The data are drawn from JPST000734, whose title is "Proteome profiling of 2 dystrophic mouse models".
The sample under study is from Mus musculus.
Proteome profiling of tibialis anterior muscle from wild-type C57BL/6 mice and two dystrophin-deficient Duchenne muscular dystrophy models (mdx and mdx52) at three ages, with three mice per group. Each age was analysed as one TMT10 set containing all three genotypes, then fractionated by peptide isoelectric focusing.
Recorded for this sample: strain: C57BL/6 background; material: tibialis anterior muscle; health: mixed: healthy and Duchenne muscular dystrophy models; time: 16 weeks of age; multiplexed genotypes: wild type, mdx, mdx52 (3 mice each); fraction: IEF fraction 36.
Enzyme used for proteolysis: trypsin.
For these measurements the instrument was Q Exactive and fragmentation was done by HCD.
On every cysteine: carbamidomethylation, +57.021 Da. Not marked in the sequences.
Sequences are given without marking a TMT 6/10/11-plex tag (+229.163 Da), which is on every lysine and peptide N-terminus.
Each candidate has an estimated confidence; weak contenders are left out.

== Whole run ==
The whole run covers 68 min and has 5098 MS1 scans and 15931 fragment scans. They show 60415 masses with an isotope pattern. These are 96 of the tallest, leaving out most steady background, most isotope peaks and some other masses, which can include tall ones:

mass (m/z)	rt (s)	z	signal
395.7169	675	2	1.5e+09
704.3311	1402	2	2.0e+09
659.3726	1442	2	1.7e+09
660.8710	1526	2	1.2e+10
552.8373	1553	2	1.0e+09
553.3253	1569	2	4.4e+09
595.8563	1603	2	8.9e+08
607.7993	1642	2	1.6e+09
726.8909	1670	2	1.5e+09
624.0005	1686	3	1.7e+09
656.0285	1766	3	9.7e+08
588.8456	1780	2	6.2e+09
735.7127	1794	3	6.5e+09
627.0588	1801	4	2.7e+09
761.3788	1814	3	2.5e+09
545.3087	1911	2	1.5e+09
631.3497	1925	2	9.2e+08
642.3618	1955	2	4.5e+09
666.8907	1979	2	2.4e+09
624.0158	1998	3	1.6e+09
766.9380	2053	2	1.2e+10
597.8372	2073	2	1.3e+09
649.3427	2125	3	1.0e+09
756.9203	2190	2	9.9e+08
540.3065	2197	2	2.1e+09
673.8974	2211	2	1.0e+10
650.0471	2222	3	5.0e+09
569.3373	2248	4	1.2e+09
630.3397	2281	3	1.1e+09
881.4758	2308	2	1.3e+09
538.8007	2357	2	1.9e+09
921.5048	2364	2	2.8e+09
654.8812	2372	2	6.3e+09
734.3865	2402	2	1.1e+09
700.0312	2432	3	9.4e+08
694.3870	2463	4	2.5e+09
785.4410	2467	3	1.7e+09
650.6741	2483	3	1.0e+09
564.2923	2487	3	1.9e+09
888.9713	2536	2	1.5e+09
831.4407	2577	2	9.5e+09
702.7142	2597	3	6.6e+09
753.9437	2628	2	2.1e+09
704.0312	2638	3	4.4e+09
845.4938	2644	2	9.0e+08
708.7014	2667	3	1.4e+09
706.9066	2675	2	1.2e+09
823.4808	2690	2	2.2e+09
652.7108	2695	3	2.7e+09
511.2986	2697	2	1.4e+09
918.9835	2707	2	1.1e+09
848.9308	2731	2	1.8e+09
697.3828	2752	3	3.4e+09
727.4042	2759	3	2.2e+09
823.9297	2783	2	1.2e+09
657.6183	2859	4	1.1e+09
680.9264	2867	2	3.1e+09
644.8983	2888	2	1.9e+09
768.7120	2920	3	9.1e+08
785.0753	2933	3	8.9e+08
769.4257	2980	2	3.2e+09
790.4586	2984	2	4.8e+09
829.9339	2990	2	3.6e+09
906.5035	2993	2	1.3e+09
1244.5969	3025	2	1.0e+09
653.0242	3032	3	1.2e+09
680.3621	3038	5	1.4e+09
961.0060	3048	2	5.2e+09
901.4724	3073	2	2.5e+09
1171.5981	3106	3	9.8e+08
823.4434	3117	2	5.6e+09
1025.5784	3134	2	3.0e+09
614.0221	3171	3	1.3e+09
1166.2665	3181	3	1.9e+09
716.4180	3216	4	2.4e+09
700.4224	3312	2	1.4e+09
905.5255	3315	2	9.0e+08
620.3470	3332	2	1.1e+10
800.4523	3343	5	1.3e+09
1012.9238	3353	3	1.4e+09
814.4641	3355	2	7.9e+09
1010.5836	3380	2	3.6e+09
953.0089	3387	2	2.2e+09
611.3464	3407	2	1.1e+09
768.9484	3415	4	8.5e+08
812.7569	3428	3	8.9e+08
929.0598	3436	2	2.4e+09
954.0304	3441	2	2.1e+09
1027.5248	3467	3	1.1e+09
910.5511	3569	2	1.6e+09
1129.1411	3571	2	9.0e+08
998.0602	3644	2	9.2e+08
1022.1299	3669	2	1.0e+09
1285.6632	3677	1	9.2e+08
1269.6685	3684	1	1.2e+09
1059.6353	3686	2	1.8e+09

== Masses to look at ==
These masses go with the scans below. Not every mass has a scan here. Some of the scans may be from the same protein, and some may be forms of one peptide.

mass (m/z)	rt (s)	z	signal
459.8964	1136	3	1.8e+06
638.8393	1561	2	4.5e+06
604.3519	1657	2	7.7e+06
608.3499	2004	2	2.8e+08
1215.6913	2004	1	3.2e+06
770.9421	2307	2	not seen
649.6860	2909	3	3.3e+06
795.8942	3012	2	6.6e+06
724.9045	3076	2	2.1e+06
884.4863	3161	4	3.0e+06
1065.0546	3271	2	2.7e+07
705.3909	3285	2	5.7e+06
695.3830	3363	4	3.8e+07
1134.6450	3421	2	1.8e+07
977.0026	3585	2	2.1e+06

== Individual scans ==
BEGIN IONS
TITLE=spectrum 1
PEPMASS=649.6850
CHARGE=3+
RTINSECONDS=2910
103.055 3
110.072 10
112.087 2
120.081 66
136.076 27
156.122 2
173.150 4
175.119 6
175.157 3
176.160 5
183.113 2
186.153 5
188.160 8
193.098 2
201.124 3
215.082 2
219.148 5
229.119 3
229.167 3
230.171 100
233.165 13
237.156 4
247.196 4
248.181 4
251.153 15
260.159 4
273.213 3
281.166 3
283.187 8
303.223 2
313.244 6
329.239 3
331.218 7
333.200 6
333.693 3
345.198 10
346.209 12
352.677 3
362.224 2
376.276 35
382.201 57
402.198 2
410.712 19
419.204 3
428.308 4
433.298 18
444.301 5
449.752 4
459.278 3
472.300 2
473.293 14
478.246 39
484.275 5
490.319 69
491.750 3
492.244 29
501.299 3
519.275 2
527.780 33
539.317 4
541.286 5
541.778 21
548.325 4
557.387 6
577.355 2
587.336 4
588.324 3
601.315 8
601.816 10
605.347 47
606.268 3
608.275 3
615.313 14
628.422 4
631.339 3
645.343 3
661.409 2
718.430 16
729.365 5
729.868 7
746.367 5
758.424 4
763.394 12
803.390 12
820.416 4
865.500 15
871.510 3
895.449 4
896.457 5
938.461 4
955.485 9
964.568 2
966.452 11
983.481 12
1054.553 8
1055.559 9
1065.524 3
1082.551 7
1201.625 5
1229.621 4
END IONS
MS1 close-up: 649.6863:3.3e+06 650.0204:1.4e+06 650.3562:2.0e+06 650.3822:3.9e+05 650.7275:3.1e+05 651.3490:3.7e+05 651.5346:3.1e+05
Peaks accounted for:
230.171,cleaved tag
490.319,y2
120.081,immonium F
382.201,b4++
605.347,y3
376.276,y1
492.244,b6++
136.076,immonium Y
541.778,b7++
410.712,b5++
718.430,y4
251.153,b2++
865.500,y5
473.293,y2-NH3
615.313,b8++
803.390,b5-NH3
983.481,b6
763.394,b4
966.452,b6-NH3
345.198,b1
955.485,a6
1055.559,a7 M+1
1054.553,a7
1082.551,b7
729.868,b10++ M+1
746.367,b4-NH3
1201.625,a8
729.365,b10++
484.275,b2-NH3
820.416,b5
1229.621,b8
587.336,y3-H2O
631.339,b3-NH3
229.119,LD internal
588.324,y3-NH3
1065.524,b7-NH3
501.299,b2
201.124,LD-CO internal
419.204,RFD internal
964.568,y6
112.087,immonium R-NH3
402.198,b5-NH3++
Possible identities:
1. DRFDGYVFLDNK: very strong, 99%
Protein: UPF3 regulator of nonsense transcripts homolog B (yeast) (Upf3b, Q3ULL6)

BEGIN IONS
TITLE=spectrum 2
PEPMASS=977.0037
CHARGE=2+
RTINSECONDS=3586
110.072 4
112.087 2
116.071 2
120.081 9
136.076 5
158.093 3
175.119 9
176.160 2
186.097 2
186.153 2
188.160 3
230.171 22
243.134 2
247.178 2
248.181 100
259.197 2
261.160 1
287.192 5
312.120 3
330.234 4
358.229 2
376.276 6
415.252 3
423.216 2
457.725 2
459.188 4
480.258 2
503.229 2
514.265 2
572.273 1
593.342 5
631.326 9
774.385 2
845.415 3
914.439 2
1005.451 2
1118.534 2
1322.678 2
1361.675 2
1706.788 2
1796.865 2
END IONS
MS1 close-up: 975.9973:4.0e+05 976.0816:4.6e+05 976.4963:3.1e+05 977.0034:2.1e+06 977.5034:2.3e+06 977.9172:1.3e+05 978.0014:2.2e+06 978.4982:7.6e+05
Peaks accounted for:
230.171,cleaved tag
631.326,b5
120.081,immonium F
175.119,y1
593.342,y5
287.192,b1
330.234,a2
158.093,y1-NH3
845.415,b7
415.252,b3
358.229,b2
774.385,b6
480.258,y4
1005.451,b8
1322.678,y11
112.087,immonium R-NH3
259.197,a1
1118.534,b9
Possible identities:
1. GAGTDE(+14.02)ACLIEIFASR: strong, 90%
Protein: Annexin A11 (Anxa11, P97384)

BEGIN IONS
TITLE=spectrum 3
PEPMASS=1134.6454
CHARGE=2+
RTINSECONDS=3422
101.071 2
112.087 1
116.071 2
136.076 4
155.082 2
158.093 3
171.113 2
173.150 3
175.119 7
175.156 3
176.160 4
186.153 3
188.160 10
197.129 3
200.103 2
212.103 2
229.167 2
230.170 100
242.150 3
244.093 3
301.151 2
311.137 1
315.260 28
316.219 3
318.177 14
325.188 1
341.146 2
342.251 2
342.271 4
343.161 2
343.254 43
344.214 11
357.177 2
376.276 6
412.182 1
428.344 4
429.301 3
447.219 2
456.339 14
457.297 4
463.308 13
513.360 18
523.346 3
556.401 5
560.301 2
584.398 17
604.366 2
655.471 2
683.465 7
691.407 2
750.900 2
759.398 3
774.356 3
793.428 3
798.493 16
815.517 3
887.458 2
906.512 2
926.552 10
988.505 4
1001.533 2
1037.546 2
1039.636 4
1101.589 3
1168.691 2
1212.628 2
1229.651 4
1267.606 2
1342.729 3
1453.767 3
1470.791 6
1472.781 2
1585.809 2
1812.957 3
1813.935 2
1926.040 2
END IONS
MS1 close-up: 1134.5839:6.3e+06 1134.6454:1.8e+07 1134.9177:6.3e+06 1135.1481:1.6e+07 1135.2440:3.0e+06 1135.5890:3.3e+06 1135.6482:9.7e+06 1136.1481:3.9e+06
Peaks accounted for:
230.170,cleaved tag
343.254,b1
315.260,a1
513.360,b3
584.398,b4
798.493,b6
456.339,b2
318.177,y2
926.552,b7
175.119,y1
683.465,b5
1470.791,y12
556.401,a4
1229.651,y10
1039.636,b8
428.344,a2
988.505,y8
759.398,y6
242.150,QI internal
244.093,DQ internal
1812.957,y16
1101.589,y9
1453.767,y12-NH3
1342.729,y11
158.093,y1-NH3
301.151,y2-NH3
655.471,a5
1585.809,y13
887.458,y7
447.219,y3
1926.040,y17
343.161,VDQ internal
101.071,immonium Q
200.103,QA internal
357.177,DQI internal
1212.628,y10-NH3
560.301,y4
171.113,IG internal
112.087,immonium R-NH3
Possible identities:
1. IIGAVDQIQLTQAQLEE(+14.02)R: strong, 90%
Protein: Caveolae-associated protein 1 (Cavin1, O54724)

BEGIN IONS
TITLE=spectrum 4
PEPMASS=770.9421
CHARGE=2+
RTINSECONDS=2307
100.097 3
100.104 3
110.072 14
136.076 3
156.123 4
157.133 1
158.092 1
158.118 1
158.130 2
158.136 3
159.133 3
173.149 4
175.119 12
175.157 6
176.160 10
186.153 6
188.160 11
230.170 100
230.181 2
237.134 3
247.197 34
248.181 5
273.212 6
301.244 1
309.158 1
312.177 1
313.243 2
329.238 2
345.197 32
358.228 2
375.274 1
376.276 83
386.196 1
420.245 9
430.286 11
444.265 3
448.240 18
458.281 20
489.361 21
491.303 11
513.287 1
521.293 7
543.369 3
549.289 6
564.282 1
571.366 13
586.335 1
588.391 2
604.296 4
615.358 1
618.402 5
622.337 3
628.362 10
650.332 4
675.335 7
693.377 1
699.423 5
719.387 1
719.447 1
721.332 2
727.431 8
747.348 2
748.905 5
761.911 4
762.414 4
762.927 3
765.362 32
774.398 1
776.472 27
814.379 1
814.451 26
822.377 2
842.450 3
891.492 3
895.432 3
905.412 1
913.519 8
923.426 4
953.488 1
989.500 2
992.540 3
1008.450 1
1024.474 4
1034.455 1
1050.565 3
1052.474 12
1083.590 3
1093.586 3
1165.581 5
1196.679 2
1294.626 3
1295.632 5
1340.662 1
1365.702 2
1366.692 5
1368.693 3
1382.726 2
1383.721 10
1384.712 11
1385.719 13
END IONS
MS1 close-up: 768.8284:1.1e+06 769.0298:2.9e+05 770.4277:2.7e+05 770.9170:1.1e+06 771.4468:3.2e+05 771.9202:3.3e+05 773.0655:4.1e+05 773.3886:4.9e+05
Peaks accounted for:
230.170,cleaved tag
376.276,y1
345.197,b1
814.451,b5
458.281,b2
110.072,immonium H
571.366,b3
430.286,a2
491.303,y2
628.362,y3
727.431,y4
913.519,b6
699.423,b4
842.450,y5
1083.590,y7
543.369,a3
1196.679,y8
953.488,y6-NH3
Possible identities:
1. DLLQDVHDK: very strong, 99%
Protein: MKIAA0225 protein (Nup205, Q6ZQG1)

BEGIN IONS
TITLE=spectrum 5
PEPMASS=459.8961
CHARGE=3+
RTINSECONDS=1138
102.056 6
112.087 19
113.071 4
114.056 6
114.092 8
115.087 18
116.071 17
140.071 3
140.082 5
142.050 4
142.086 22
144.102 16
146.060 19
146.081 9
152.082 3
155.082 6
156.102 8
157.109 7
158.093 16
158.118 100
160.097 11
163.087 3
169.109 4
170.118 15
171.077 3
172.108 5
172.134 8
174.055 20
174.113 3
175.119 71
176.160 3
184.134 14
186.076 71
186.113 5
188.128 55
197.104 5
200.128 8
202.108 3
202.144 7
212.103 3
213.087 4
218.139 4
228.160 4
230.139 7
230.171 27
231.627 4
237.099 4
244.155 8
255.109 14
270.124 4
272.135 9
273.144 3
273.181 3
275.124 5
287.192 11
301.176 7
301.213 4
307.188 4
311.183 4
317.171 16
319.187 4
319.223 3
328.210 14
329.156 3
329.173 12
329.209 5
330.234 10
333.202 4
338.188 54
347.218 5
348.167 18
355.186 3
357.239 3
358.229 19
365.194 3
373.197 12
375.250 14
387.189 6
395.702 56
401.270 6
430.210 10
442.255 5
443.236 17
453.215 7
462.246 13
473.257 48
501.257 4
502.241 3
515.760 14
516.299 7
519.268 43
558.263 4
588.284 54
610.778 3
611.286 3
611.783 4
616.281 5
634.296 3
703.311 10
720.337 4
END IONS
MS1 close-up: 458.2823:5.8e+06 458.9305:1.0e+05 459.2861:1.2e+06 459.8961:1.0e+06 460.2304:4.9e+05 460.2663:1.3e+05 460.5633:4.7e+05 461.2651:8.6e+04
Peaks accounted for:
175.119,y1
395.702,y6++
338.188,y5++
588.284,b4
473.257,b3
519.268,y4
230.171,cleaved tag
112.087,immonium R-NH3
358.229,b2
348.167,y2-NH3
158.093,y1-NH3
462.246,y3
287.192,b1
430.210,b6++
703.311,b5
330.234,a2
453.215,y7++
157.109,y1-H2O
387.189,y6-NH3++
311.183,RGP internal
501.257,y4-H2O
231.627,y3++
329.156,DRG internal
365.194,y2
502.241,y4-NH3
Possible identities:
1. GADDDRGPW(+3.99)R: strong, 90%
Protein: Eukaryotic translation initiation factor 3 subunit A (Eif3a, P23116)

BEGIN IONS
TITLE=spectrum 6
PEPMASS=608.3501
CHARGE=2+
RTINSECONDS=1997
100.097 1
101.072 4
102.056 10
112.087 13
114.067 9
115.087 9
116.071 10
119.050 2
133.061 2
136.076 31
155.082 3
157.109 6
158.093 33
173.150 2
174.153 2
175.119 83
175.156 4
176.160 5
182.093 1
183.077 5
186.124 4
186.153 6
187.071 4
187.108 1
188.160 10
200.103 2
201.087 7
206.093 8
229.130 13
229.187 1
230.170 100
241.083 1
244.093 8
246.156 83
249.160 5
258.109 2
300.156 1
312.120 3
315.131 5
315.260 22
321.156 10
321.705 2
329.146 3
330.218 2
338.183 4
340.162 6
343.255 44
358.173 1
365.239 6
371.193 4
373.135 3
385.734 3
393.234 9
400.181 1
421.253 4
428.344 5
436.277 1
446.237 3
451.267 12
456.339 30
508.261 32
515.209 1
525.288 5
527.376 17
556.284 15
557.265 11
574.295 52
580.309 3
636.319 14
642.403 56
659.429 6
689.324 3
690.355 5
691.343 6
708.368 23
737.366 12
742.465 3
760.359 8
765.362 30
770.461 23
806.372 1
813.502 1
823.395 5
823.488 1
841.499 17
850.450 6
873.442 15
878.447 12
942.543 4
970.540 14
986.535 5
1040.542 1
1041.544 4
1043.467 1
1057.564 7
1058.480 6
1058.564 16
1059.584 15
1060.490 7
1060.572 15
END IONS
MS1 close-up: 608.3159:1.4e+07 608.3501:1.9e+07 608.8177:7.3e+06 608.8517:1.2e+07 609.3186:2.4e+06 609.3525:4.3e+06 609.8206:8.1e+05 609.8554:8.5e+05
Peaks accounted for:
230.170,cleaved tag
175.119,y1
246.156,y2
642.403,b4
574.295,y5
343.255,b1
158.093,y1-NH3
456.339,b2
770.461,b5
315.260,a1
527.376,b3
841.499,b6
873.442,y8
556.284,y5-H2O
970.540,b7
229.130,y2-NH3
112.087,immonium R-NH3
557.265,y5-NH3
102.056,immonium E
244.093,DQ internal
760.359,y7
201.087,AE internal
157.109,y1-H2O
315.131,ADQ internal
428.344,a2
183.077,AE-H2O internal
101.072,immonium Q
942.543,a7
187.071,AD internal
446.237,y4
742.465,a5
689.324,y6
329.146,QAE internal
200.103,QA internal
358.173,y3-NH3
400.181,QAEA internal
300.156,LAD internal
823.488,b6-H2O
813.502,a6
Possible identities:
1. LLADQAEAR: very strong, 99%
Protein: Large ribosomal subunit protein eL19 (Rpl19, P84099)

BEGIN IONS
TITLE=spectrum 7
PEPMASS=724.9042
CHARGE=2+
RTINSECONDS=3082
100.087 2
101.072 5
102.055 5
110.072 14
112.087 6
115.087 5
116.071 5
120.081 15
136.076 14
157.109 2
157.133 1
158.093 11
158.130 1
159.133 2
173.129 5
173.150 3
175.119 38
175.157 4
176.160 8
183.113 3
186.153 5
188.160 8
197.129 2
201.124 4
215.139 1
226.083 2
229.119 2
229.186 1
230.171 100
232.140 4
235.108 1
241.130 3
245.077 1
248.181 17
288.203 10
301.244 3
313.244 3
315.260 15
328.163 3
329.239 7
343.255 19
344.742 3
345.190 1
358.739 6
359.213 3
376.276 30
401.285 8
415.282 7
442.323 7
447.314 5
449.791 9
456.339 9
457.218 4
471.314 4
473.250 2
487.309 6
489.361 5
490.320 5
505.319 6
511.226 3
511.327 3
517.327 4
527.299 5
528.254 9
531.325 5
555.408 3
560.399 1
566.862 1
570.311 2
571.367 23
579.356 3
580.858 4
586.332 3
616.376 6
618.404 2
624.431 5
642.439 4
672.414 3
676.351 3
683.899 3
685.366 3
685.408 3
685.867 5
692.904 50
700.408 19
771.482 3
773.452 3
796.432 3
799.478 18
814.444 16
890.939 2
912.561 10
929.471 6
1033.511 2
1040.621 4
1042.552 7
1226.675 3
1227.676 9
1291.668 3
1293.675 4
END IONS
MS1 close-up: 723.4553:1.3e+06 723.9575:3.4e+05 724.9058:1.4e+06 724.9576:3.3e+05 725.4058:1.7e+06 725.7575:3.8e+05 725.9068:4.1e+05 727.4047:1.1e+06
Peaks accounted for:
230.171,cleaved tag
692.904,precursor-CH4SO++
175.119,y1
571.367,b3
343.255,b1
700.408,b4
799.478,b5
814.444,y7-CH4SO
315.260,a1
158.093,y1-NH3
912.561,b6
456.339,b2
1042.552,y9-CH4SO
929.471,y8-CH4SO
112.087,immonium R-NH3
102.055,immonium E
101.072,immonium Q
1040.621,b7
672.414,a4
586.332,y5-CH4SO
771.482,a5
473.250,y4-CH4SO
157.109,y1-H2O
345.190,y3-CH4SO
Possible identities:
1. LLDEVIQSM(+15.99)R: very strong, 99%
Protein: Exosome complex component RRP43 (Exosc8, Q9D753)

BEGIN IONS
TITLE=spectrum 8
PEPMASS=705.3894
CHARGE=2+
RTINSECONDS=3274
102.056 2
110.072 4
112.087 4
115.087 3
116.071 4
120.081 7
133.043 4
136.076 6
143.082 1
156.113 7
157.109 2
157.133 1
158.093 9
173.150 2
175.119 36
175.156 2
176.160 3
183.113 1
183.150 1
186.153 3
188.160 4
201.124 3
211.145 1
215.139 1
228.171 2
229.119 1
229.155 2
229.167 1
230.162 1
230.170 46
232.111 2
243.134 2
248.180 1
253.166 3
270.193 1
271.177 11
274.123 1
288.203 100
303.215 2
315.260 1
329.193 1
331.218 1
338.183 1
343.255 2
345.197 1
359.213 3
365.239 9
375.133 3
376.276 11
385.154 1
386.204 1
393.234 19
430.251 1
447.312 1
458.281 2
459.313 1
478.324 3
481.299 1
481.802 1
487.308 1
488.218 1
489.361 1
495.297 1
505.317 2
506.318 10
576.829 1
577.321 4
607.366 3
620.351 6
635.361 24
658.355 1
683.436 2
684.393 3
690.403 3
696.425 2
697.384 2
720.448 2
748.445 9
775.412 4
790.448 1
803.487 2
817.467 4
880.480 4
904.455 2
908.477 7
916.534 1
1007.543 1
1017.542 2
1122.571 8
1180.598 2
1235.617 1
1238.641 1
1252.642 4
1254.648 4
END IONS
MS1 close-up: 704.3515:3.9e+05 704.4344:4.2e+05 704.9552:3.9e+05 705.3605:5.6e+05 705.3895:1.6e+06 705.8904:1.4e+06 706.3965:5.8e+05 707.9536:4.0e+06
Peaks accounted for:
288.203,y2
230.170,cleaved tag
175.119,y1
635.361,b3
393.234,b1
271.177,y2-NH3
506.318,b2
748.445,b4
365.239,a1
158.093,y1-NH3
1122.571,b7
908.477,b5
136.076,immonium Y
112.087,immonium R-NH3
880.480,a5
775.412,y6
133.043,immonium C(cam)
478.324,a2
201.124,DL-CO internal
375.133,CVD internal
607.366,a3
243.134,LE internal
1017.542,y8
102.056,immonium E
157.109,y1-H2O
904.455,y7
720.448,a4
1007.543,b6
229.119,DL internal
215.139,LE-CO internal
274.123,LC internal
386.204,y3-NH3
270.193,y2-H2O
488.218,LCVD internal
Possible identities:
1. YLELCVDLR: very strong, 99%
Protein: Eukaryotic translation initiation factor 3 subunit A (Eif3a, P23116)

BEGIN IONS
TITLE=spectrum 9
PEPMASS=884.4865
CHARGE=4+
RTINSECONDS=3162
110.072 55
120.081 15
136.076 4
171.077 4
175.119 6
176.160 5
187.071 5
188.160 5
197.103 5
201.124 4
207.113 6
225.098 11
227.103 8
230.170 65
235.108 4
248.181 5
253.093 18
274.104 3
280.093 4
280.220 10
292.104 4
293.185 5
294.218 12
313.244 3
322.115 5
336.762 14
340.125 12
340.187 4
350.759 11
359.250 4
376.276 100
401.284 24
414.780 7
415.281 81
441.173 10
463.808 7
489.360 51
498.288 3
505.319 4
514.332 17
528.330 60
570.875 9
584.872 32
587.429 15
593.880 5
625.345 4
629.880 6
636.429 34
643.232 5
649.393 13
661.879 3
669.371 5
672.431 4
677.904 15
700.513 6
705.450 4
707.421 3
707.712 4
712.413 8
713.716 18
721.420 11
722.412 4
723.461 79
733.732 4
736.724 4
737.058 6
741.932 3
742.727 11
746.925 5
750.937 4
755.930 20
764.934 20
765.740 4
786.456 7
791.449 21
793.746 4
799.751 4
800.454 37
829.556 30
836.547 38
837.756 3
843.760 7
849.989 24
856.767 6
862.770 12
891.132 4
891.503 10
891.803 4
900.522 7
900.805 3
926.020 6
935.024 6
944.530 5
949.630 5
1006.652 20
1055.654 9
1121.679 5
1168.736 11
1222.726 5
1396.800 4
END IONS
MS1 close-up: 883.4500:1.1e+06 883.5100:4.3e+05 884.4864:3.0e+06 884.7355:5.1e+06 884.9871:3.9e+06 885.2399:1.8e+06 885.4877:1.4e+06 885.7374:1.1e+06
Peaks accounted for:
376.276,y1
415.281,b3++
723.461,y4
230.170,cleaved tag
528.330,b5++
110.072,immonium H
489.360,y2
836.547,y5
800.454,b11++
636.429,y3
584.872,b6++
829.556,b3
849.989,b12++
791.449,b11-H2O++
764.934,b10++
755.930,b10-H2O++
1006.652,y7
253.093,HD internal
713.716,b16+++
587.429,b1
677.904,b8++
120.081,immonium F
649.393,b7++
862.770,b21+++
340.125,SHD internal
294.218,b1++
350.759,b2++
721.420,b9++
225.098,SH internal
1168.736,b6
742.727,b17+++
891.503,b13-H2O++
441.173,TSHD internal
1055.654,b5
227.103,EP internal
712.413,b9-H2O++
463.808,b4++
843.760,b20+++
935.024,b14-H2O++
207.113,SF-CO internal
700.513,b2
197.103,SH-CO internal
949.630,y6
187.071,EG internal
1222.726,y9
1121.679,y8
322.115,SHD-H2O internal
705.450,y4-H2O
1396.800,y11
201.124,VT internal
359.250,y1-NH3
235.108,SF internal
340.187,IEP internal
274.104,EGS internal
Possible identities:
1. KIEPELEGSSAVTSHDSSTN(+0.98)GLISFIK: very strong, 99%
Protein: Glucose-6-phosphate isomerase (Gpi, P06745)

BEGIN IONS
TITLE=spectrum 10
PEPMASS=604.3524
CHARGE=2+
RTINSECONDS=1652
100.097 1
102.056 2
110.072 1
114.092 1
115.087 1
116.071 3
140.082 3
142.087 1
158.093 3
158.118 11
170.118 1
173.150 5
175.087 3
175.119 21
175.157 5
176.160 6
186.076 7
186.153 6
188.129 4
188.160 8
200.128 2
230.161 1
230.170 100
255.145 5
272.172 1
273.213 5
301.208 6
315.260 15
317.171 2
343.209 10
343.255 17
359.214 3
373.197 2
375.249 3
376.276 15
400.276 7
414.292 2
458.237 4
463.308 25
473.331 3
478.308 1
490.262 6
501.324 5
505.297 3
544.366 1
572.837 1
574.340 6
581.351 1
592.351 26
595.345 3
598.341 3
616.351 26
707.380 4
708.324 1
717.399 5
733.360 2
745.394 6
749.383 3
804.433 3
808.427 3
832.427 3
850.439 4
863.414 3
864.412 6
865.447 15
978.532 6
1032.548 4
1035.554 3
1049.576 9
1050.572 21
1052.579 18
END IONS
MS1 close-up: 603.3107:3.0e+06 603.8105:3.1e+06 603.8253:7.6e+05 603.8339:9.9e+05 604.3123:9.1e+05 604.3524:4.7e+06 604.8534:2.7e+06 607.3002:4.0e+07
Peaks accounted for:
230.170,cleaved tag
616.351,b4
592.351,y3
463.308,y2
343.255,b1
376.276,y1
315.260,a1
865.447,y6
400.276,b2
745.394,b5
574.340,y3-H2O
501.324,b3
717.399,a5
707.380,y4
808.427,y5
804.433,a6
832.427,b6
598.341,b4-H2O
595.345,precursor-H2O++
473.331,a3
102.056,immonium E
Possible identities:
1. LGTDESK: very strong, 99%
Protein: Annexin A11 (Anxa11, P97384)

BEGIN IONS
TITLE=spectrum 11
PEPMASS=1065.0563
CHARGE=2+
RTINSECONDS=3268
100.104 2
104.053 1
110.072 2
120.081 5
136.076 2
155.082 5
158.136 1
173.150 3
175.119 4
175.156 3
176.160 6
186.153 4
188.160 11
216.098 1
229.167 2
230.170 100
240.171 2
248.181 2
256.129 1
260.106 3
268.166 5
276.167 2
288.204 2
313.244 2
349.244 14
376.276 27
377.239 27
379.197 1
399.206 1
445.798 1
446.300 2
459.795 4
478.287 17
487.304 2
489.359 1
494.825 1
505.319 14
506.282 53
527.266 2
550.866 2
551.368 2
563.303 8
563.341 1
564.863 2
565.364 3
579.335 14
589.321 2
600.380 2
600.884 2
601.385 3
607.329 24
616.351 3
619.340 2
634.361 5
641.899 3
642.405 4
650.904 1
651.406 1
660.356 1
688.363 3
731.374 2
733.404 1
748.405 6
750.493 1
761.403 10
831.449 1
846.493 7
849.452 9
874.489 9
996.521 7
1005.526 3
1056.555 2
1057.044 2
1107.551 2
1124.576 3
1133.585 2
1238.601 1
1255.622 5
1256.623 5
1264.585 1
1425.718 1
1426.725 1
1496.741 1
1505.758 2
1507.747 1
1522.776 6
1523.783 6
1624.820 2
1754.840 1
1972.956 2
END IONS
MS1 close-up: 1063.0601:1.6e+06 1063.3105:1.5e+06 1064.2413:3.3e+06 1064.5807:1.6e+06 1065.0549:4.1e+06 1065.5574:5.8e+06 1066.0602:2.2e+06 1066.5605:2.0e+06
Peaks accounted for:
230.170,cleaved tag
506.282,b2
377.239,b1
376.276,y1
607.329,b3
478.287,a2
505.319,y2
349.244,a1
579.335,a3
761.403,b5
849.452,y5
874.489,b6
846.493,a6
996.521,y6
748.405,y4
1523.783,y11 M+1
1522.776,y11
155.082,PG internal
1256.623,y8 M+1
268.166,PGI internal
634.361,y3
120.081,immonium F
1255.622,y8
1005.526,b7
1124.576,y7
616.351,y3-H2O
260.106,MQ internal
589.321,b3-H2O
1107.551,y7-NH3
731.374,y4-NH3
487.304,y2-H2O
1133.585,b8
1505.758,y11-NH3
527.266,PGIMQ internal
1426.725,y10 M+1
1425.718,y10
216.098,TN internal
733.404,a5
104.053,immonium M
399.206,PGIM internal
1238.601,y8-NH3
256.129,TPG internal
831.449,y5-H2O
Possible identities:
1. FETPGIMQFTNEEK: very strong, 99%
Protein: 2-oxoglutarate dehydrogenase complex component E1 (Ogdh, Q60597)

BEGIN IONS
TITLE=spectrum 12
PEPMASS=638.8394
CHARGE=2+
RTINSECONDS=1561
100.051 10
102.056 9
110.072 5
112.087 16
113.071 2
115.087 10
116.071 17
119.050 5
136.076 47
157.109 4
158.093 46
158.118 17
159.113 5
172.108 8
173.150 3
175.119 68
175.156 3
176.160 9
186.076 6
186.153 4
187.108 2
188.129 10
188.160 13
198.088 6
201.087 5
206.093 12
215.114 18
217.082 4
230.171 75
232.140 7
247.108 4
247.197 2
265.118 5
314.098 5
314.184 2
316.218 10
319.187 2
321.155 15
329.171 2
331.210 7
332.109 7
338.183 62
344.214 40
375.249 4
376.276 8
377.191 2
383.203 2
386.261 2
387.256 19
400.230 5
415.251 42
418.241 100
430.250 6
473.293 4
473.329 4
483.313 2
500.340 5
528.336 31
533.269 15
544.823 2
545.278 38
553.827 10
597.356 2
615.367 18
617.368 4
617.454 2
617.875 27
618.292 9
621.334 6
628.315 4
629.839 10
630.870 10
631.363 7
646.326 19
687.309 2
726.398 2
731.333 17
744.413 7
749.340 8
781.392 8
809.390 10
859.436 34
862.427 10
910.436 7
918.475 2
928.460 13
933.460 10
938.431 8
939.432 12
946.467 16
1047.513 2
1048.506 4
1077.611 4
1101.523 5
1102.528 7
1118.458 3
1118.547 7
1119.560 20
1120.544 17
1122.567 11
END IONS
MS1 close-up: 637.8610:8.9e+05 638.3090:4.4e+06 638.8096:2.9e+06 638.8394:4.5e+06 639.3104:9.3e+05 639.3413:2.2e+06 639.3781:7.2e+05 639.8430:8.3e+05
Peaks accounted for:
418.241,y4
230.171,cleaved tag
175.119,y1
158.093,y1-NH3
415.251,b2
344.214,b1
859.436,b6
528.336,b3
387.256,a2
215.114,y2-NH3
615.367,b4
731.333,y7-H2O
112.087,immonium R-NH3
946.467,b7
533.269,y5
928.460,b7-H2O
629.839,precursor-H2O++
316.218,a1
862.427,y8
933.460,y9
102.056,immonium E
749.340,y7
332.109,SED internal
232.140,y2
744.413,b5
331.210,y3
159.113,SV-CO internal
400.230,y4-H2O
314.098,SED-H2O internal
500.340,a3
217.082,SE internal
157.109,y1-H2O
597.356,b4-H2O
187.108,SV internal
918.475,a7
314.184,y3-NH3
726.398,b5-H2O
Possible identities:
1. NALSEDSVGR: very strong, 99%
Protein: C5a anaphylatoxin chemotactic receptor 1 (C5ar1, P30993)

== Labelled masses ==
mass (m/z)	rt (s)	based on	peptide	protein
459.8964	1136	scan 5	GADDDRGPW(+3.99)R	Eif3a
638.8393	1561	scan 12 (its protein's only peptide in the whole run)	NALSEDSVGR	C5ar1 (rests on one peptide)
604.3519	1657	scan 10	LGTDESK	Anxa11
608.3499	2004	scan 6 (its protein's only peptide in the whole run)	LLADQAEAR	Rpl19 (rests on one peptide)
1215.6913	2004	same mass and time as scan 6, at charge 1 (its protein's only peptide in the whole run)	LLADQAEAR	Rpl19 (rests on one peptide)
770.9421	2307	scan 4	DLLQDVHDK	Nup205
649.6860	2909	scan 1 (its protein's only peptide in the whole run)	DRFDGYVFLDNK	Upf3b (rests on one peptide)
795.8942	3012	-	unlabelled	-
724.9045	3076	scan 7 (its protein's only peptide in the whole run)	LLDEVIQSM(+15.99)R	Exosc8 (rests on one peptide)
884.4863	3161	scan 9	KIEPELEGSSAVTSHDSSTN(+0.98)GLISFIK	Gpi
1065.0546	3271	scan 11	FETPGIMQFTNEEK	Ogdh
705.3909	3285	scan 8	YLELCVDLR	Eif3a
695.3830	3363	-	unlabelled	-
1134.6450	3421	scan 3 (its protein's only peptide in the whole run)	IIGAVDQIQLTQAQLEE(+14.02)R	Cavin1 (rests on one peptide)
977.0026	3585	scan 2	GAGTDE(+14.02)ACLIEIFASR	Anxa11

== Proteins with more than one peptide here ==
- Scans 2 and 10: 2 peptides of Annexin A11 (Anxa11, P97384). These scans cover residues 285-300 and 370-376 of its 503 residues.
- Scans 5 and 8: 2 peptides of Eukaryotic translation initiation factor 3 subunit A (Eif3a, P23116). These scans cover residues 54-62 and 1102-1111 of its 1344 residues.